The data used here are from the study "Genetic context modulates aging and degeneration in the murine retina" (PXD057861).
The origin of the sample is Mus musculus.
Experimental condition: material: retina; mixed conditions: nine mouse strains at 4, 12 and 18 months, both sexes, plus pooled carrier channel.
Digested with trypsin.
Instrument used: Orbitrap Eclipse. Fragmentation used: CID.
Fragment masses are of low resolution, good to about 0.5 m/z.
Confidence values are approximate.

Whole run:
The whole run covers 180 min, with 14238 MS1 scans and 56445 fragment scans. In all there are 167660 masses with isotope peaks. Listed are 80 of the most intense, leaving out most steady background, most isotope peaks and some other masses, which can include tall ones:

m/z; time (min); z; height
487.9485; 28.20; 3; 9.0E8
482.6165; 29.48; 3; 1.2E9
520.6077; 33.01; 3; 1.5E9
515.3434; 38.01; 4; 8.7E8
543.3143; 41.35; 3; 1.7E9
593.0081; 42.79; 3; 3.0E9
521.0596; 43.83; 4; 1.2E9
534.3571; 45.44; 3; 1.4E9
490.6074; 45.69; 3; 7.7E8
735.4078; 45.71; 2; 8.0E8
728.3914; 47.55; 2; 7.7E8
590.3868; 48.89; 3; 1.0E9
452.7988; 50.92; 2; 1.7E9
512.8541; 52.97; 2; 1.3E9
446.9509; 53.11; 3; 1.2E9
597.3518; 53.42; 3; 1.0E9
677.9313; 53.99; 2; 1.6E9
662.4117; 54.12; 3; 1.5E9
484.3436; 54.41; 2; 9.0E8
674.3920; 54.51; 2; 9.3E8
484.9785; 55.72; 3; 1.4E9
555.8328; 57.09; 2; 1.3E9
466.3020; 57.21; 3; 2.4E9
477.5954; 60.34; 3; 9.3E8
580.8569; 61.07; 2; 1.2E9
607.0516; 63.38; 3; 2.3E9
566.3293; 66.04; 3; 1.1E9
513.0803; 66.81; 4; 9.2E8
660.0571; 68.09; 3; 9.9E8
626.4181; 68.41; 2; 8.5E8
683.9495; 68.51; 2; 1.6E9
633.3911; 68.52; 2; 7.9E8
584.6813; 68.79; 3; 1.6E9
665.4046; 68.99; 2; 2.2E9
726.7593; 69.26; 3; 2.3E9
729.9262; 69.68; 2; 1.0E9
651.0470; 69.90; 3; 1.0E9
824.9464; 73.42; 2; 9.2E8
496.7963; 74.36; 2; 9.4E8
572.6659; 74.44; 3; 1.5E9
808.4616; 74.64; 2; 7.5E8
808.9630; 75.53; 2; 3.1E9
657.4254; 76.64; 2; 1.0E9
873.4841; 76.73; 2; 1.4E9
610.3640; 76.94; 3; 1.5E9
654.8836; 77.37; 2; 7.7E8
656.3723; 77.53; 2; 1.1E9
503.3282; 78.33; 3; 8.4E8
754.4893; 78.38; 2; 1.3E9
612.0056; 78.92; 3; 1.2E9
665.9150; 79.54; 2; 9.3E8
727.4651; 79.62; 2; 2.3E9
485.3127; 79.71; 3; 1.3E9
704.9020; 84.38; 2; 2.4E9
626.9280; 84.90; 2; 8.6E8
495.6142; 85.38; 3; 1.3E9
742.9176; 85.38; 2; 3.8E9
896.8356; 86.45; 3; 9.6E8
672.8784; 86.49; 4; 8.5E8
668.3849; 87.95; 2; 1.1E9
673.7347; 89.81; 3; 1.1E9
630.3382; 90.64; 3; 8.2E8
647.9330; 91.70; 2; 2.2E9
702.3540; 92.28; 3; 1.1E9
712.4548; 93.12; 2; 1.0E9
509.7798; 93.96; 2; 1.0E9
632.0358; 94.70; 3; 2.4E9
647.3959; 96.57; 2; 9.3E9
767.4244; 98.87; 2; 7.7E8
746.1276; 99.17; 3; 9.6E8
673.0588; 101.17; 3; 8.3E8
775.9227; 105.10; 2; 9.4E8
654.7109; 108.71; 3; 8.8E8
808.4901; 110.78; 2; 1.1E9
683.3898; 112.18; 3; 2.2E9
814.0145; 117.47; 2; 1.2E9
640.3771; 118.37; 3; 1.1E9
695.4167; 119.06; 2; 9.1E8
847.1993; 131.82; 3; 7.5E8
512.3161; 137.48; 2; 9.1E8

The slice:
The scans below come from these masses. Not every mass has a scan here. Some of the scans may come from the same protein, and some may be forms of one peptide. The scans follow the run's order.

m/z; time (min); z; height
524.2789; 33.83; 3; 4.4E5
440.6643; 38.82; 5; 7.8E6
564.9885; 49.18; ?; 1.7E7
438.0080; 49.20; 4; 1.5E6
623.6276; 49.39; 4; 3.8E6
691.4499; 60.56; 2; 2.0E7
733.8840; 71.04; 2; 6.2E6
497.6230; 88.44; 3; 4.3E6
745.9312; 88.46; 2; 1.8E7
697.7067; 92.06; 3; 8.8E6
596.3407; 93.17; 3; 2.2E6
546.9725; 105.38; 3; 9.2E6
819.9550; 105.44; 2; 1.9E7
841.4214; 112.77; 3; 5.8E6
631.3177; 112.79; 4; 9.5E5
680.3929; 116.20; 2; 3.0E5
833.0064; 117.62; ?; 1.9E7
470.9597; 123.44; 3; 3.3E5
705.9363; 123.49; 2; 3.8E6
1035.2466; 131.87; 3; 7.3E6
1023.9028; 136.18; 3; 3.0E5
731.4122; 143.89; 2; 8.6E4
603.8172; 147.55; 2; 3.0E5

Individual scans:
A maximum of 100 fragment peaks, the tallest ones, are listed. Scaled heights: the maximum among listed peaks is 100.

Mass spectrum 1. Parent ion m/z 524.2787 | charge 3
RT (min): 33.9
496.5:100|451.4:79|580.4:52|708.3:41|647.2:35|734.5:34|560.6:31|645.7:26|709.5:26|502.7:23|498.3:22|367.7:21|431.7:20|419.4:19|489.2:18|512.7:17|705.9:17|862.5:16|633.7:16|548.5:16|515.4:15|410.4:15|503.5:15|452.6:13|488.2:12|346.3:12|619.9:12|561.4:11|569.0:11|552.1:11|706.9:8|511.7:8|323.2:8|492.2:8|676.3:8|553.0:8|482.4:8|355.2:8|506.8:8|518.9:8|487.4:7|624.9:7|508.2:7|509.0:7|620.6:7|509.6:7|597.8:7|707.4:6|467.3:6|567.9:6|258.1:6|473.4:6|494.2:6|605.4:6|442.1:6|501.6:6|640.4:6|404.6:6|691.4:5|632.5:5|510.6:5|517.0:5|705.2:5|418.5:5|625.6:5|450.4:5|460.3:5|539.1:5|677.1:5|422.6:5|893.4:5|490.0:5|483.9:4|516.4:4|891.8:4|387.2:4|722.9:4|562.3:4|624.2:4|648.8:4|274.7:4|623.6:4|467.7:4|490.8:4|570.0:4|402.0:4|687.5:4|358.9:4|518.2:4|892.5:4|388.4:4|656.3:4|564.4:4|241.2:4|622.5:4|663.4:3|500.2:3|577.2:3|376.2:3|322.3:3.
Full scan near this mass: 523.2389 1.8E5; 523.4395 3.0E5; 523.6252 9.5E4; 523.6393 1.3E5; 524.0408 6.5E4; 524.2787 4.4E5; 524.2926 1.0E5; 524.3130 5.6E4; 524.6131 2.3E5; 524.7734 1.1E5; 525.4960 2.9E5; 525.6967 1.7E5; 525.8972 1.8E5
First choice: (tmtpro)-GDAGEQEEK(tmtpro) (confidence 99%)
Protein: Uncharacterized protein KIAA0513 (Kiaa0513, Q8R0A7)
Ions assigned: b5 2+ at 367.7; y4-H2O 2+ at 410.4; y4 2+ at 419.4; b6 2+ at 431.7; y1 at 451.4; b7 2+ at 496.5; y6 2+ at 512.7; b3 at 548.5; b8-H2O 2+ at 552.1; b8 2+ at 560.6; y2 at 580.4; y3 at 709.5; b5 at 734.5; b6 at 862.5

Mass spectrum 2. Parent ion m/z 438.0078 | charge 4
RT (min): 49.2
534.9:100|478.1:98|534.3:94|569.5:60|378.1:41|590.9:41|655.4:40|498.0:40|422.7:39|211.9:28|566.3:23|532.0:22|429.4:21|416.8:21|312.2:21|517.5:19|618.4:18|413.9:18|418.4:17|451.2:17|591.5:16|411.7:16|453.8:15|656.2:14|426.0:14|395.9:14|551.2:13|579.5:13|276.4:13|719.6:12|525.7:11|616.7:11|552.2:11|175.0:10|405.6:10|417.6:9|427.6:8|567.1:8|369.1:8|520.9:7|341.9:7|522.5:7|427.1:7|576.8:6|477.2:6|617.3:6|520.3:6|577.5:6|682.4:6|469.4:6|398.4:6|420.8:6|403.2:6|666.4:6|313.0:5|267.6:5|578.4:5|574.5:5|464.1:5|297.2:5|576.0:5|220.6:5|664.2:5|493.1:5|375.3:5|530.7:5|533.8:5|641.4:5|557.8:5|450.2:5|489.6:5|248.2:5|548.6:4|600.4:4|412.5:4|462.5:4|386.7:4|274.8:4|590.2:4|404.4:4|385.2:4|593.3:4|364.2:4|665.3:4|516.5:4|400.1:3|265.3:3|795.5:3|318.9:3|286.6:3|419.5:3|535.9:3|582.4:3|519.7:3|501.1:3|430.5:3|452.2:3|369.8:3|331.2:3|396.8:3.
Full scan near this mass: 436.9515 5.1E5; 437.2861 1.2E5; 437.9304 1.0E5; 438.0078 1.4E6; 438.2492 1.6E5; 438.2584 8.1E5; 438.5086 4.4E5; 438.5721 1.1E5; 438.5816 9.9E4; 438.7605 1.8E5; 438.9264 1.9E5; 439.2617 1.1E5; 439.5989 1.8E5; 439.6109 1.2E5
First choice: (tmtpro)-IVTHAQLLEQHR (confidence 99%)
Protein: Multifunctional protein CAD (Cad, B2RQC6)
Ions assigned: y1 at 175.0; y2 at 312.2; y9 3+ or b4 2+ at 378.1; b5 2+ at 413.9; b1 at 418.4; b1 iso1 at 419.5; b6 2+ at 478.1; y8 2+ at 498.0; b2 at 517.5; b7 2+ at 534.3; y9 2+ at 566.3; y4 at 569.5; b8 2+ at 590.9; b3 at 618.4; b9 2+ at 655.4; y5 at 682.4; b10 2+ at 719.6; y6 at 795.5

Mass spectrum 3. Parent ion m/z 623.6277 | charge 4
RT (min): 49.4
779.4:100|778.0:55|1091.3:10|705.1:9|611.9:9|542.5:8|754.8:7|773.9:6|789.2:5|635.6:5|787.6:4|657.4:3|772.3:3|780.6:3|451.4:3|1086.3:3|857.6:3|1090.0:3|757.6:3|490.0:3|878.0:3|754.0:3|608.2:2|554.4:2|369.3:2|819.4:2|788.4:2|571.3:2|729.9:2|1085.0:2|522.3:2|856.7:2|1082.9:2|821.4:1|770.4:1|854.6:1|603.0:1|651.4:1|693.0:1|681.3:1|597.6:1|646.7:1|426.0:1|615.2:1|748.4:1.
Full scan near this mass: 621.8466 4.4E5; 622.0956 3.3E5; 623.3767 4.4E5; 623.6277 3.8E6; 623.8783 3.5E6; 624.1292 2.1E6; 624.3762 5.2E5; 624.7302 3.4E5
First choice: (tmtpro)-K(tmtpro)LQEDADK(tmtpro)EAK(tmtpro) (confidence 99%)
Protein: Guanine nucleotide-binding protein G(t) subunit alpha-2 (Gnat2, P50149)
Ions assigned: b1 2+ at 369.3; y1 at 451.4; b3 2+ at 490.0; b4 2+ at 554.4; b5 2+ at 611.9; y6 2+ at 635.6; b7 2+ at 705.1; y8 2+ at 757.6; y10 2+ at 878.0

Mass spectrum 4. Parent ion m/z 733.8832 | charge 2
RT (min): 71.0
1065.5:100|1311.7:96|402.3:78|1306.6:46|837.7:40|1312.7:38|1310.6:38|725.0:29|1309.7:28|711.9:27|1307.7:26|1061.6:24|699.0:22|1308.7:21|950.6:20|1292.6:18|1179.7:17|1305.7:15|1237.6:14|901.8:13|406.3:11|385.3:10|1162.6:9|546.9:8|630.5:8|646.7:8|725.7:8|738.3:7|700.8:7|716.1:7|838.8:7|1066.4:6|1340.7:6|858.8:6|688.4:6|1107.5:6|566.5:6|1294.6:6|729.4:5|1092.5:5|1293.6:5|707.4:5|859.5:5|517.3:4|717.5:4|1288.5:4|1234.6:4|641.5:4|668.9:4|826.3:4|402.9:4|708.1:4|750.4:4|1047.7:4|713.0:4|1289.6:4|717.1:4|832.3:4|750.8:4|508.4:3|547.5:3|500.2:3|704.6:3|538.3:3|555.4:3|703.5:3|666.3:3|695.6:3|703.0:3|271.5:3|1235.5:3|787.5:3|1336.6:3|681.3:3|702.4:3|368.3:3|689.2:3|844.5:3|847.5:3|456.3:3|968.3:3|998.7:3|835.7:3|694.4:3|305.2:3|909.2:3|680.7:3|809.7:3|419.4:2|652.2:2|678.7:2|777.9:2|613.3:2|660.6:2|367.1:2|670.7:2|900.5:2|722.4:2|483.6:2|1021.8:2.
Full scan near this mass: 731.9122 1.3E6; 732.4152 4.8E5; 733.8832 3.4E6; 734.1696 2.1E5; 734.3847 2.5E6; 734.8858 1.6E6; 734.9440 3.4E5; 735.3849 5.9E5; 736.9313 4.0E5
First choice: (tmtpro)-TC(cam)GDVLDNLR (confidence 99%)
Protein: Spermine synthase (Sms, P97355)
Ions assigned: y3-NH3 at 385.3; y3 at 402.3; b1 at 406.3; y4 at 517.3; a2 at 538.3; b2 at 566.5; y5 at 630.5; p-H2O 2+ at 725.0; b4 at 738.3; b5 at 837.7; b5 iso1 at 838.8; y7 at 844.5; y8 at 901.8; b6 at 950.6; b7-H2O at 1047.7; y9 at 1061.6; b7 at 1065.5; b7 iso1 at 1066.4; b8-NH3 at 1162.6; b8 at 1179.7; b9 at 1292.6; b9 iso1 at 1293.6

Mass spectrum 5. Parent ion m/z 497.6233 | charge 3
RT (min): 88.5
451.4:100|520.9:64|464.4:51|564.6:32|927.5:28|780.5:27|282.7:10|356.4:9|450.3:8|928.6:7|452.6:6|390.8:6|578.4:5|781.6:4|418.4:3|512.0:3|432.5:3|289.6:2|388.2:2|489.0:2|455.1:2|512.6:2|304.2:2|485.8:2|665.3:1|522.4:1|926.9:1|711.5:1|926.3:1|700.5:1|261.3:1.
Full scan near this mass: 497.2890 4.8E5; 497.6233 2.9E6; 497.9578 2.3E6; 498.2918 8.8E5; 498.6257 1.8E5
First choice: (tmtpro)-LC(cam)SDFLK(tmtpro) (confidence 98%)
Protein: Uncharacterized protein KIAA0513 (Kiaa0513, Q8R0A7)
Ions assigned: y2 2+ at 282.7; y3 2+ at 356.4; b4 2+ at 390.8; b1 at 418.4; y1 at 451.4; y1 iso1 at 452.6; b5 2+ at 464.4; b6-H2O 2+ at 512.0; b6 2+ at 520.9; y2 at 564.6; b2 at 578.4; b4 at 780.5; b4 iso1 at 781.6; b5 at 927.5; b5 iso1 at 928.6

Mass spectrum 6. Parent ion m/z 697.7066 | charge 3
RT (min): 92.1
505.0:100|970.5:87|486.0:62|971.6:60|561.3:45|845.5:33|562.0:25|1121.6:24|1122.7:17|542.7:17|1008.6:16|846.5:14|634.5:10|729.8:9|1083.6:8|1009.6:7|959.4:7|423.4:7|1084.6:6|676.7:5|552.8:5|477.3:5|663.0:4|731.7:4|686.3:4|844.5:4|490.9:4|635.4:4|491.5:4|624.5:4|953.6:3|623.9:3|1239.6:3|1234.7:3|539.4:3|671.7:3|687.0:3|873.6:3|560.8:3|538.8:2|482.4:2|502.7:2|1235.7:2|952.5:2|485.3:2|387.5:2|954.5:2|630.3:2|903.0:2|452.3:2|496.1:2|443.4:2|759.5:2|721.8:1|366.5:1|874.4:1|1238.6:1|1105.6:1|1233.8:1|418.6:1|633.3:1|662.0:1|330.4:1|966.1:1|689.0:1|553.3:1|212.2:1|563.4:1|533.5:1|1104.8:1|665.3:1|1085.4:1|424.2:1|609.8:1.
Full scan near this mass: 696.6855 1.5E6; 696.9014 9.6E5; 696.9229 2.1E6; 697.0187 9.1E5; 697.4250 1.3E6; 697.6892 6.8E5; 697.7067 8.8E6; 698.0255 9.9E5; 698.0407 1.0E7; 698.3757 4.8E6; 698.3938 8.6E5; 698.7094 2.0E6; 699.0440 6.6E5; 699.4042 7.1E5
First choice: (tmtpro)-ITDPNYLPNEQDVLR (confidence 99%)
Protein: Guanine nucleotide-binding protein G(t) subunit alpha-2 (Gnat2, P50149)
Ions assigned: y8 2+ at 486.0; b6 2+ at 505.0; y9 2+ at 542.7; b7 2+ at 561.3; y10 2+ at 623.9; b3 at 634.5; b3 iso1 at 635.4; y12 2+ at 729.8; b5 at 845.5; b5 iso1 at 846.5; y7 at 873.6; y7 iso1 at 874.4; y8-NH3 at 953.6; y8-NH3 iso1 at 954.5; y8 at 970.5; y8 iso1 at 971.6; b6 at 1008.6; b6 iso1 at 1009.6; y9 at 1083.6; y9 iso1 at 1084.6; b7 at 1121.6; b7 iso1 at 1122.7

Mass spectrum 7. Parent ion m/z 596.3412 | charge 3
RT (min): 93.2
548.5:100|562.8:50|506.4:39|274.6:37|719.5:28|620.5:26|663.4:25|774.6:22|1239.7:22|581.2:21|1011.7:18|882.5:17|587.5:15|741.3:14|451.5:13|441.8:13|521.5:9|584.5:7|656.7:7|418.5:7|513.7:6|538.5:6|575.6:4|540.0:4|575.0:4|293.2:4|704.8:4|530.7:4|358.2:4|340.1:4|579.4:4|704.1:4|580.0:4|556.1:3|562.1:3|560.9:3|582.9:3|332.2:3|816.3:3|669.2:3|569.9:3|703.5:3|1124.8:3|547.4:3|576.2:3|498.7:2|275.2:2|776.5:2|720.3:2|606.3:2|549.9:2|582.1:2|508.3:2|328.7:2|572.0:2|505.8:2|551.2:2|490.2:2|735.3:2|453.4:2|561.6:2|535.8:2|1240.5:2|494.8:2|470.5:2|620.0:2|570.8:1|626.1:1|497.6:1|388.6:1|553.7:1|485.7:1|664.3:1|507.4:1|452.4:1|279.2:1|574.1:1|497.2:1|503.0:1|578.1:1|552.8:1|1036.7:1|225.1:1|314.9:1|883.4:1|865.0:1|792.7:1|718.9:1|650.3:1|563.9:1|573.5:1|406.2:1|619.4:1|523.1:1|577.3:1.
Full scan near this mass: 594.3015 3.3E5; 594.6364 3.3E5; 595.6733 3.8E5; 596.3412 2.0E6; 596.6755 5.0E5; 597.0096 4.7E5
First choice: (tmtpro)-SLDVYELDPK(tmtpro) (confidence 99%)
Protein: Acid ceramidase (Asah1, Q9WV54)
Ions assigned: y2 2+ at 274.6; b5 2+ at 441.8; y1 at 451.5; y1 iso1 at 452.4; b6 2+ at 506.4; y2 at 548.5; b7 2+ at 562.8; y7 2+ at 584.5; b3 or b8 2+ at 620.5; y3 at 663.4; y3 iso1 at 664.3; b9 2+ at 669.2; b4 at 719.5; b4 iso1 at 720.3; y4 at 776.5; b5 at 882.5; b5 iso1 at 883.4; b6 at 1011.7; b7 at 1124.8; b8 at 1239.7; b8 iso1 at 1240.5

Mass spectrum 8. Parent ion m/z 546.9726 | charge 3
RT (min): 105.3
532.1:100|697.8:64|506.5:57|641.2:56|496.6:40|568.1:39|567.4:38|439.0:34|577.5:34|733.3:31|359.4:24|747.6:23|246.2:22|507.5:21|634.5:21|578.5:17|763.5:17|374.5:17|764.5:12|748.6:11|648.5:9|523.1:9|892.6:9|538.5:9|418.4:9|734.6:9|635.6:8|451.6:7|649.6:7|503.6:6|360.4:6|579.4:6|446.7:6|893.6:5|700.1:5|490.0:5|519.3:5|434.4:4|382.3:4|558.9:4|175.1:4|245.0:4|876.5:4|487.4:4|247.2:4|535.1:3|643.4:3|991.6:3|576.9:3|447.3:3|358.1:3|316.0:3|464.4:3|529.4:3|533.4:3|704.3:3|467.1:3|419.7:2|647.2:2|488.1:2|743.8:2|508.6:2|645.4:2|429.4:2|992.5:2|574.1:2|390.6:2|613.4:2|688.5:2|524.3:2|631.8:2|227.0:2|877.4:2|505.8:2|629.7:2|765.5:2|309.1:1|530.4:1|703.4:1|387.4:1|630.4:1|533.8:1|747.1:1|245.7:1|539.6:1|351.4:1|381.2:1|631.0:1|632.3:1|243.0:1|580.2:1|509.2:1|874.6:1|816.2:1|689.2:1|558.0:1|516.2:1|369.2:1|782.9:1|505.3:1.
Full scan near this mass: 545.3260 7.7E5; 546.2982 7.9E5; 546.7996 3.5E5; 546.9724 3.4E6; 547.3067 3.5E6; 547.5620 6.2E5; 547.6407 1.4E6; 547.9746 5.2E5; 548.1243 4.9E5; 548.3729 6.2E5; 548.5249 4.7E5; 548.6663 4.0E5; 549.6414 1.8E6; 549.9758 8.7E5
First choice: (tmtpro)-ISEIEDAAFLAR (confidence 99%)
Protein: Erlin-2 (Erlin2, Q8BFZ9) (or a close relative)
Ions assigned: y2 at 246.2; y3 at 359.4; y3 iso1 at 360.4; b4 2+ at 374.5; y7 2+ at 382.3; b1 at 418.4; b5 2+ at 439.0; b6 2+ at 496.6; y9 2+ at 503.6; y4 at 506.5; y4 iso1 at 507.5; b7-H2O 2+ at 523.1; b7 2+ at 532.1; b8 2+ at 567.4; y10 2+ at 568.1; y5 at 577.5; b3 at 634.5; b3 iso1 at 635.6; b9 2+ at 641.2; y6 at 648.5; b10 2+ at 697.8; b11 2+ at 733.3; b4 at 747.6; b4 iso1 at 748.6; y7 at 763.5; y8 at 892.6; y8 iso1 at 893.6; b6 at 991.6; b6 iso1 at 992.5

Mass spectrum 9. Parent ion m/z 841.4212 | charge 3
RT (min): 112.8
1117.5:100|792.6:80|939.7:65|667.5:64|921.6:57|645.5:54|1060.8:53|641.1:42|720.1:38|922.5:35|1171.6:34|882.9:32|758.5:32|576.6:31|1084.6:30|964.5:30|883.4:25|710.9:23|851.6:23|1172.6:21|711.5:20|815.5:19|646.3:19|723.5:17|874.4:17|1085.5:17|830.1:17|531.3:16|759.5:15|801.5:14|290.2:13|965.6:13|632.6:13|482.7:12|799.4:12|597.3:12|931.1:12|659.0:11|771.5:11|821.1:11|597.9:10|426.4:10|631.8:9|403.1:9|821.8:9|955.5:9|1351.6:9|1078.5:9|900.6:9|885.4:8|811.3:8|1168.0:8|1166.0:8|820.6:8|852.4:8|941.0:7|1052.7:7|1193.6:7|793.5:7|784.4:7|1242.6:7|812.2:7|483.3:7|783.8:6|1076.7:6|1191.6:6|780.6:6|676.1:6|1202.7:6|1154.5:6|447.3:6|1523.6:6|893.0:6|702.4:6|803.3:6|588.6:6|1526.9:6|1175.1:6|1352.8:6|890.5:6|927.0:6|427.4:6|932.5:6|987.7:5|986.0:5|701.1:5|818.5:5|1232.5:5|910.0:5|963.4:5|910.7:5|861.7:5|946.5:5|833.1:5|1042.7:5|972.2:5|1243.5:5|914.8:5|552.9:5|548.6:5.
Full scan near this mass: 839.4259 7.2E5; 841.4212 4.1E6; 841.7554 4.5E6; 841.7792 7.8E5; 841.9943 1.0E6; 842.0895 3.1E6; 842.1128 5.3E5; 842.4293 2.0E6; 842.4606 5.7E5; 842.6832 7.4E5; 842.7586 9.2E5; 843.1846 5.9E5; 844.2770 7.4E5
First choice: (tmtpro)-AAEFQLNDSASYYLNQLDR (confidence 99%)
Protein: Guanine nucleotide-binding protein G(t) subunit alpha-2 (Gnat2, P50149)
Ions assigned: y2 at 290.2; b5 2+ at 426.4; b2 at 447.3; y4 at 531.3; b9-H2O 2+ at 631.8; b9 2+ at 641.1; y5 at 645.5; y5 iso1 at 646.3; b10-H2O 2+ at 667.5; b11-H2O 2+ at 710.9; b11 2+ at 720.1; b4 at 723.5; y6 at 758.5; y6 iso1 at 759.5; b12-H2O 2+ at 792.6; b12 2+ at 801.5; b5 at 851.6; b5 iso1 at 852.4; b13 2+ at 882.9; y15 2+ at 900.6; y7 at 921.6; y7 iso1 at 922.5; b14 2+ at 939.7; b6-H2O at 946.5; b6 at 964.5; b6 iso1 at 965.6; b15-H2O 2+ at 987.7; b16 2+ at 1060.8; y8 at 1084.6; y8 iso1 at 1085.5; b17 2+ at 1117.5; y9 at 1171.6; y9 iso1 at 1172.6; b8 at 1193.6; b10 at 1351.6; b10 iso1 at 1352.8

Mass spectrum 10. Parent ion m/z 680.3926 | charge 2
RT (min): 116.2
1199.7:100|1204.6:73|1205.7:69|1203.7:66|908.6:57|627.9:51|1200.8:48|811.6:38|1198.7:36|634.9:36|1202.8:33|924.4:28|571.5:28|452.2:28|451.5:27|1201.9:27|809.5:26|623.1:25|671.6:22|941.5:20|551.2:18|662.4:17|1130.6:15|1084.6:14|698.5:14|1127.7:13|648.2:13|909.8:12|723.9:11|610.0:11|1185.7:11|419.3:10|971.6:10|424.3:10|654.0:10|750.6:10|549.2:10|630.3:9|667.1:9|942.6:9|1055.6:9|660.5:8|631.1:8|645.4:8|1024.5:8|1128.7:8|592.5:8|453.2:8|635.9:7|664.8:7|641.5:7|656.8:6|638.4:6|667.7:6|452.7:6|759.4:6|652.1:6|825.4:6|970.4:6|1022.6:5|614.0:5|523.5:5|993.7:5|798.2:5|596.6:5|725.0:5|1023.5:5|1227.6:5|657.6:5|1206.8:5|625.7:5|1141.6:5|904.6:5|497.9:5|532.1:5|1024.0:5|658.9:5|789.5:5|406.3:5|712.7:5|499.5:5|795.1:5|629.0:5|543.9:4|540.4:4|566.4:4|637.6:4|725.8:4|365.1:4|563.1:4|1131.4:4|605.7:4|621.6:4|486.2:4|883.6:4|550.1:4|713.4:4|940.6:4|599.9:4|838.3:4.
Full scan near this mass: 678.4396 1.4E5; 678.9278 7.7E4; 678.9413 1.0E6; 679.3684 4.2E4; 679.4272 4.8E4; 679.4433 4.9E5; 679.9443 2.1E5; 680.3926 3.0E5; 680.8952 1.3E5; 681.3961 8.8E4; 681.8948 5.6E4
First choice: (tmtpro)-FVFLLC(cam)TR (confidence 99%)
Protein: Chromodomain-helicase-DNA-binding protein 6 (Chd6, A3KFM7) (or a close relative)
Ions assigned: a1 at 424.3; b1 at 452.2; a2 at 523.5; y4 at 549.2; y4 iso1 at 550.1; b2 at 551.2; y5-NH3 at 645.4; y5 at 662.4; p-H2O 2+ at 671.6; b3 at 698.5; y6 at 809.5; b4 at 811.6; y7 at 908.6; y7 iso1 at 909.8; b5 at 924.4; b6 at 1084.6; b7 at 1185.7

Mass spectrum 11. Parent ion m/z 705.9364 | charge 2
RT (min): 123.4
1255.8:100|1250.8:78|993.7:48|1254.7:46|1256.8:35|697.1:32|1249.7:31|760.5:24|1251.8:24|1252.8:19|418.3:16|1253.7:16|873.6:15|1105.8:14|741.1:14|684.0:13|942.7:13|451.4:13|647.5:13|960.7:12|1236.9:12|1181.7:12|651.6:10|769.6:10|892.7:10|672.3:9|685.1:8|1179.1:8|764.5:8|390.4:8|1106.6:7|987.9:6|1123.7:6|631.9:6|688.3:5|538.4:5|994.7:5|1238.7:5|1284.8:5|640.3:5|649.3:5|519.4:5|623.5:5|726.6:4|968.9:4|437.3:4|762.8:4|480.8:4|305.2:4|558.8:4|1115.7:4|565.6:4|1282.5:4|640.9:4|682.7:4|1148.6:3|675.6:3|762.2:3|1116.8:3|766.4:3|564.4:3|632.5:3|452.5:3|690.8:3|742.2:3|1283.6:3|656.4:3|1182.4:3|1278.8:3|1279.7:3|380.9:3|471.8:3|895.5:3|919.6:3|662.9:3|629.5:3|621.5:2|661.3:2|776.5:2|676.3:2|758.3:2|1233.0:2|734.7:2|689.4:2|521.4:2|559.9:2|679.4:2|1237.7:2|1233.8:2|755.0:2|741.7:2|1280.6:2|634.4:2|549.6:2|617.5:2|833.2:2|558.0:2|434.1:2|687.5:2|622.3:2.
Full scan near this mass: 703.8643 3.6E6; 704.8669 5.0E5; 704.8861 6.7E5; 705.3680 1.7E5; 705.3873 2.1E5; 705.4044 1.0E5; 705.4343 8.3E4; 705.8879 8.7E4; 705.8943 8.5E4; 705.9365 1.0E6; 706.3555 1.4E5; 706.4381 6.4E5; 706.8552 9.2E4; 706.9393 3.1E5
First choice: (tmtpro)-LTQILSYLR (confidence 99%)
Protein: Protein Red (Ik, Q9Z1M8)
Ions assigned: a1 at 390.4; b1 at 418.3; y3 at 451.4; y3 iso1 at 452.5; b2 at 519.4; y4-NH3 at 521.4; y4 at 538.4; b3-H2O at 629.5; y5-NH3 at 634.4; b3 at 647.5; y5 at 651.6; p-H2O 2+ at 697.1; b4 at 760.5; y6 at 764.5; b5 at 873.6; y7 at 892.7; b6-H2O at 942.7; b6 at 960.7; y8 at 993.7; y8 iso1 at 994.7; b7-H2O at 1105.8; b7-H2O iso1 at 1106.6; b7 at 1123.7; b8 at 1236.9; b8 iso1 at 1237.7

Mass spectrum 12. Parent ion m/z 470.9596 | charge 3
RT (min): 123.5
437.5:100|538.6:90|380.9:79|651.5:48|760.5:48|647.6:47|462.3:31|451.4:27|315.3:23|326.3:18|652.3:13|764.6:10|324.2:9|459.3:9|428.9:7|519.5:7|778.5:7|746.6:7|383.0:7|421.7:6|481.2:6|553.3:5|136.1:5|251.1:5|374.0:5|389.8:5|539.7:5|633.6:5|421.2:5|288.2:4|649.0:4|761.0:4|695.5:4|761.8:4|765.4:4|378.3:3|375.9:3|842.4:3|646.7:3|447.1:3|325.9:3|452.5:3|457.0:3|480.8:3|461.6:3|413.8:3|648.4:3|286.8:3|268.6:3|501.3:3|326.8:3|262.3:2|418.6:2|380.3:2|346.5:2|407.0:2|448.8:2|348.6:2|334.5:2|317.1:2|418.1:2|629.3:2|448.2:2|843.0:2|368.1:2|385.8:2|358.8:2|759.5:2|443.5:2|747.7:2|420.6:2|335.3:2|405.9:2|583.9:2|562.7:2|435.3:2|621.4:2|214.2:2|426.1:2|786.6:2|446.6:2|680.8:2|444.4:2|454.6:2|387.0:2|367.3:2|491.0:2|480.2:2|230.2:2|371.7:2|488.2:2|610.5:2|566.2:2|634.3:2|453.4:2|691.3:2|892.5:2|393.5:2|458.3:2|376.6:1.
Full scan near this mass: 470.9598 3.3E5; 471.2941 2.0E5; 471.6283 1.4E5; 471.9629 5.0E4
The same neutral mass as scan 11, at another charge and at about the same time. Recurring here: that scan's b2, b3, b4, y3, y4, y5 and y6.
First choice: (tmtpro)-LTQILSYLR (confidence 99%)
Protein: Protein Red (Ik, Q9Z1M8)
Ions assigned: Imm-Y at 136.1; y2 at 288.2; b3 2+ at 324.2; y5 2+ at 326.3; b4 2+ at 380.9; b5 2+ at 437.5; y3 at 451.4; y3 iso1 at 452.5; b2 at 519.5; y4 at 538.6; y4 iso1 at 539.7; b3 at 647.6; b3 iso1 at 648.4; y5 at 651.5; y5 iso1 at 652.3; b4 at 760.5; y6 at 764.6; y6 iso1 at 765.4

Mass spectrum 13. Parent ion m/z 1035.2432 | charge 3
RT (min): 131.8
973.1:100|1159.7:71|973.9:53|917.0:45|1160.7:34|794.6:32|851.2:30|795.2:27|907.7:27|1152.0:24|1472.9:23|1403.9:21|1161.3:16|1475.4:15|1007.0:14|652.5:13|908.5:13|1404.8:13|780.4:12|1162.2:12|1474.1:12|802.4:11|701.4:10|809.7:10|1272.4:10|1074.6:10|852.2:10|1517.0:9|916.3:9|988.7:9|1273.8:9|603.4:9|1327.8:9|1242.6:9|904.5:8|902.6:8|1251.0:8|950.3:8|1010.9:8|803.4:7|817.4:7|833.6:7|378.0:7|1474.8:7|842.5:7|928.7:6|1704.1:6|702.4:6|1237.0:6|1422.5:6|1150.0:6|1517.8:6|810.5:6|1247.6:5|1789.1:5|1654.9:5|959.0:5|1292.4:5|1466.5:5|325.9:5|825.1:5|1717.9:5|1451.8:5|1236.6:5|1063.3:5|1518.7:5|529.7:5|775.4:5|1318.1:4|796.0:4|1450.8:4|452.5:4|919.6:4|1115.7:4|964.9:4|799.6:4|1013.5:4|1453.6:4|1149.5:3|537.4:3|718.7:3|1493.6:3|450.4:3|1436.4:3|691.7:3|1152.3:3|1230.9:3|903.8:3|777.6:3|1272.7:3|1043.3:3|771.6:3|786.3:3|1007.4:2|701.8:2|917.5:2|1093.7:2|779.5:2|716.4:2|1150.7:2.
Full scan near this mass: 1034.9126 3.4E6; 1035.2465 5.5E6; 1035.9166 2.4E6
First choice: (tmtpro)-GGALLTSTSGPGFHLMLPFITSYK(tmtpro) (confidence 99%)
Protein: Erlin-2 (Erlin2, Q8BFZ9)
Ions assigned: b4 at 603.4; b12 2+ or y14 3+ at 652.5; y3 at 701.4; b5 at 716.4; b14 2+ at 794.6; y4 at 802.4; y4 iso1 at 803.4; b15 2+ at 851.2; b7 at 904.5; b16-H2O 2+ at 907.7; b16 2+ at 916.3; b17 2+ at 973.1; y15 2+ at 1007.0; b9-H2O at 1074.6; b20 2+ at 1152.0; y7 at 1159.7; y7 iso1 at 1160.7; y8 at 1272.7; y9 at 1403.9; y9 iso1 at 1404.8; b13 at 1450.8; b13 iso1 at 1451.8; y10 at 1517.0

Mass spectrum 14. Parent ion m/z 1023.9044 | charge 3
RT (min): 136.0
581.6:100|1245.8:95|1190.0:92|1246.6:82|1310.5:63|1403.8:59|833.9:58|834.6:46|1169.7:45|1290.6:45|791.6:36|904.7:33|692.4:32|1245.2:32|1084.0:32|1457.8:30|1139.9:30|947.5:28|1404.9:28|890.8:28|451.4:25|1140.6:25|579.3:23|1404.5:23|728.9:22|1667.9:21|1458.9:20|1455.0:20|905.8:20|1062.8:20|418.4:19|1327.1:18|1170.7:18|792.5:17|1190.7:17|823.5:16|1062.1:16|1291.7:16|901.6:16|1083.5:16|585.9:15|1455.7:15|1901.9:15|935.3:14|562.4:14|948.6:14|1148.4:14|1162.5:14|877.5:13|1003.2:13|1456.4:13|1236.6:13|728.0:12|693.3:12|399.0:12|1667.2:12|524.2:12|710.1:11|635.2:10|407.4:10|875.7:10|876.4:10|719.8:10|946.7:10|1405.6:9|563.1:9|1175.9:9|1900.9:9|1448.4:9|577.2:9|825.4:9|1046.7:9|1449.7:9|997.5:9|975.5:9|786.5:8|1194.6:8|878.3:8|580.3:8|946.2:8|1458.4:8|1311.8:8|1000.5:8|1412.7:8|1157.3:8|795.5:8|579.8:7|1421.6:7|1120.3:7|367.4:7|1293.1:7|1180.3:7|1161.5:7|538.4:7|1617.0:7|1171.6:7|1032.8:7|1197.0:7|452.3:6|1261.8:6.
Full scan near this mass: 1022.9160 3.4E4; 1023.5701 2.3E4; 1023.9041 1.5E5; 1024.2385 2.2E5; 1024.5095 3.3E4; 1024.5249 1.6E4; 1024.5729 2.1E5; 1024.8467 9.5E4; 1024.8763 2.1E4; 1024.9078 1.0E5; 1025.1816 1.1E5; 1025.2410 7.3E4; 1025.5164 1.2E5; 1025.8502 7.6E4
First choice: (tmtpro)-LYPPGDVDEIPDWVHQLVIQK(tmtpro) (confidence 99%)
Protein: RNA demethylase ALKBH5 (Alkbh5, Q3TSG4)
Ions assigned: b1 at 418.4; y1 at 451.4; y1 iso1 at 452.3; y2-NH3 at 562.4; y2 at 579.3; b2 or b8 2+ at 581.6; y3 at 692.4; y3 iso1 at 693.3; y9 2+ at 728.0; y4 at 791.6; y4 iso1 at 792.5; y11 2+ at 833.9; y12 2+ at 890.8; b13 2+ at 901.6; y5 at 904.7; y5 iso1 at 905.8; y13-H2O 2+ at 946.2; b6 at 947.5; b6 iso1 at 948.6; y6 at 1032.8; b7 at 1046.7; y15 2+ at 1062.1; b16 2+ at 1084.0; y17 2+ at 1148.4; b8 at 1161.5; y7 at 1169.7; y7 iso1 at 1170.7; b18 2+ at 1190.0; y18 2+ at 1197.0; y19 2+ at 1245.2; b9 at 1290.6; b9 iso1 at 1291.7; b20 2+ at 1310.5; y20 2+ at 1327.1; b10 at 1403.8; y9 at 1455.0; y11 at 1667.2; b14 at 1900.9

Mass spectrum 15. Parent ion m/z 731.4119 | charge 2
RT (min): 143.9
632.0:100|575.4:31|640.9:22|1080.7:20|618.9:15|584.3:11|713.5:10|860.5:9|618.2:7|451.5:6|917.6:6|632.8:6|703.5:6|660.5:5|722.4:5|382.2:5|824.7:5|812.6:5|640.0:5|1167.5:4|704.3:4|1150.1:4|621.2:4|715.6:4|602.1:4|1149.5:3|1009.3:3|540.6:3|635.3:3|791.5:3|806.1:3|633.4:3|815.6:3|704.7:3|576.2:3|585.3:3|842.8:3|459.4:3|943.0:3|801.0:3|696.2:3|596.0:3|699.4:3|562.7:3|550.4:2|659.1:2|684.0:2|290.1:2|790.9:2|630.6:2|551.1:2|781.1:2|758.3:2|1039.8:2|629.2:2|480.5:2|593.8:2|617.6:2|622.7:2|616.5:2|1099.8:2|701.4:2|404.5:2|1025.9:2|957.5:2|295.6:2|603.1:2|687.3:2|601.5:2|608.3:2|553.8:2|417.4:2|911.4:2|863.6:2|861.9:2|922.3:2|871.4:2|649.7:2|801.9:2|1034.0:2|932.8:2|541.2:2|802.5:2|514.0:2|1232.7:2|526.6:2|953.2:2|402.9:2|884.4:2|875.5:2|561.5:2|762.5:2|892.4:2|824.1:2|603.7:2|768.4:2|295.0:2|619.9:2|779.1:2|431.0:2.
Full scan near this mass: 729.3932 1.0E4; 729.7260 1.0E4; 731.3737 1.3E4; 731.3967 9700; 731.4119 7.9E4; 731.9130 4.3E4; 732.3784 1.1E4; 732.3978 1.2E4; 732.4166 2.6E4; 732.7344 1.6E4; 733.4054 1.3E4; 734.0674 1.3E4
First choice: (tmtpro)-LLESLGYSLY (confidence 80%)
Protein: Multifunctional protein CAD (Cad, B2RQC6), if the peptide is right
Ions assigned: y3 at 382.2; y5-H2O at 584.3; y5-H2O iso1 at 585.3; b3 at 660.5; b5 at 860.5; b6 at 917.6; b7 at 1080.7

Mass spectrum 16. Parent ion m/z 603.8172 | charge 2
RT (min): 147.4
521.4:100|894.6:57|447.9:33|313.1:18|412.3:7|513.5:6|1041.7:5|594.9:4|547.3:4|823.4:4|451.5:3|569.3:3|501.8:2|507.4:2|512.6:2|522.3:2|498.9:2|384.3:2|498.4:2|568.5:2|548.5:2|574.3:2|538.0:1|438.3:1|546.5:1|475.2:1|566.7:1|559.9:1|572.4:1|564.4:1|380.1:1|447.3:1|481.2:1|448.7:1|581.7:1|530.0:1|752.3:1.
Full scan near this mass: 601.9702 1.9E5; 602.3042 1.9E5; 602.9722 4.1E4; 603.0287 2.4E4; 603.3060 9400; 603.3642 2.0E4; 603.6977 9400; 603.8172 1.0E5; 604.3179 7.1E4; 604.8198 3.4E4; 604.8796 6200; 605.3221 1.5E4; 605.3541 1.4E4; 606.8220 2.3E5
First choice: (tmtpro)-FWNAAFF (confidence 99%)
Protein: Uncharacterized protein KIAA0513 (Kiaa0513, Q8R0A7)
Ions assigned: y2 at 313.1; y5 at 569.3; p-H2O 2+ at 594.9; b4 at 823.4; b5 at 894.6; b6 at 1041.7

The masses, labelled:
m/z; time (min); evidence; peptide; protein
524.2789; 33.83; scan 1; (tmtpro)-GDAGEQEEK(tmtpro); Kiaa0513
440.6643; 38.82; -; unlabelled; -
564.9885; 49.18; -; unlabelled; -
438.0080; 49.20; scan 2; (tmtpro)-IVTHAQLLEQHR; Cad
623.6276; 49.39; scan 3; (tmtpro)-K(tmtpro)LQEDADK(tmtpro)EAK(tmtpro); Gnat2
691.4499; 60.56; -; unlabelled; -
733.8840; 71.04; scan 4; (tmtpro)-TC(cam)GDVLDNLR; Sms
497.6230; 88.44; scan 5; (tmtpro)-LC(cam)SDFLK(tmtpro); Kiaa0513
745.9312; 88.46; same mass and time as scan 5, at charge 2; (tmtpro)-LC(cam)SDFLK(tmtpro); Kiaa0513
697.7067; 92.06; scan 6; (tmtpro)-ITDPNYLPNEQDVLR; Gnat2
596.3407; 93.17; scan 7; (tmtpro)-SLDVYELDPK(tmtpro); Asah1
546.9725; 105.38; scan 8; (tmtpro)-ISEIEDAAFLAR; Erlin2 (or a close relative)
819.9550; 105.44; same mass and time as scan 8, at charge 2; (tmtpro)-ISEIEDAAFLAR; Erlin2 (or a close relative)
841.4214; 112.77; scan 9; (tmtpro)-AAEFQLNDSASYYLNQLDR; Gnat2
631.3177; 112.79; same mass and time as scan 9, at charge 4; (tmtpro)-AAEFQLNDSASYYLNQLDR; Gnat2
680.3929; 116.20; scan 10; (tmtpro)-FVFLLC(cam)TR; Chd6 (or a close relative)
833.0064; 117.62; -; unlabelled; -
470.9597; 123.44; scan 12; (tmtpro)-LTQILSYLR; Ik
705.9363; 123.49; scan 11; (tmtpro)-LTQILSYLR; Ik
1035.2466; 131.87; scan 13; (tmtpro)-GGALLTSTSGPGFHLMLPFITSYK(tmtpro); Erlin2
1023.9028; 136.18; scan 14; (tmtpro)-LYPPGDVDEIPDWVHQLVIQK(tmtpro); Alkbh5
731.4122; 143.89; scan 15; (tmtpro)-LLESLGYSLY (uncertain); Cad, if the peptide is right
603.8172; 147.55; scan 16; (tmtpro)-FWNAAFF; Kiaa0513

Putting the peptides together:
- Scans 1, 5 and 16: 3 peptides of Uncharacterized protein KIAA0513 (Kiaa0513, Q8R0A7). These scans cover residues 302-308, 324-332 and 375-381 of its 407 residues.
- Scans 3, 6 and 9: 3 peptides of Guanine nucleotide-binding protein G(t) subunit alpha-2 (Gnat2, P50149). These scans cover residues 22-32 and 143-176 of its 354 residues.
- Scans 8 and 13: 2 peptides of Erlin-2 (Erlin2, Q8BFZ9). These scans cover residues 37-60 and 242-253 of its 340 residues. 1 of the peptides could also come from a close relative.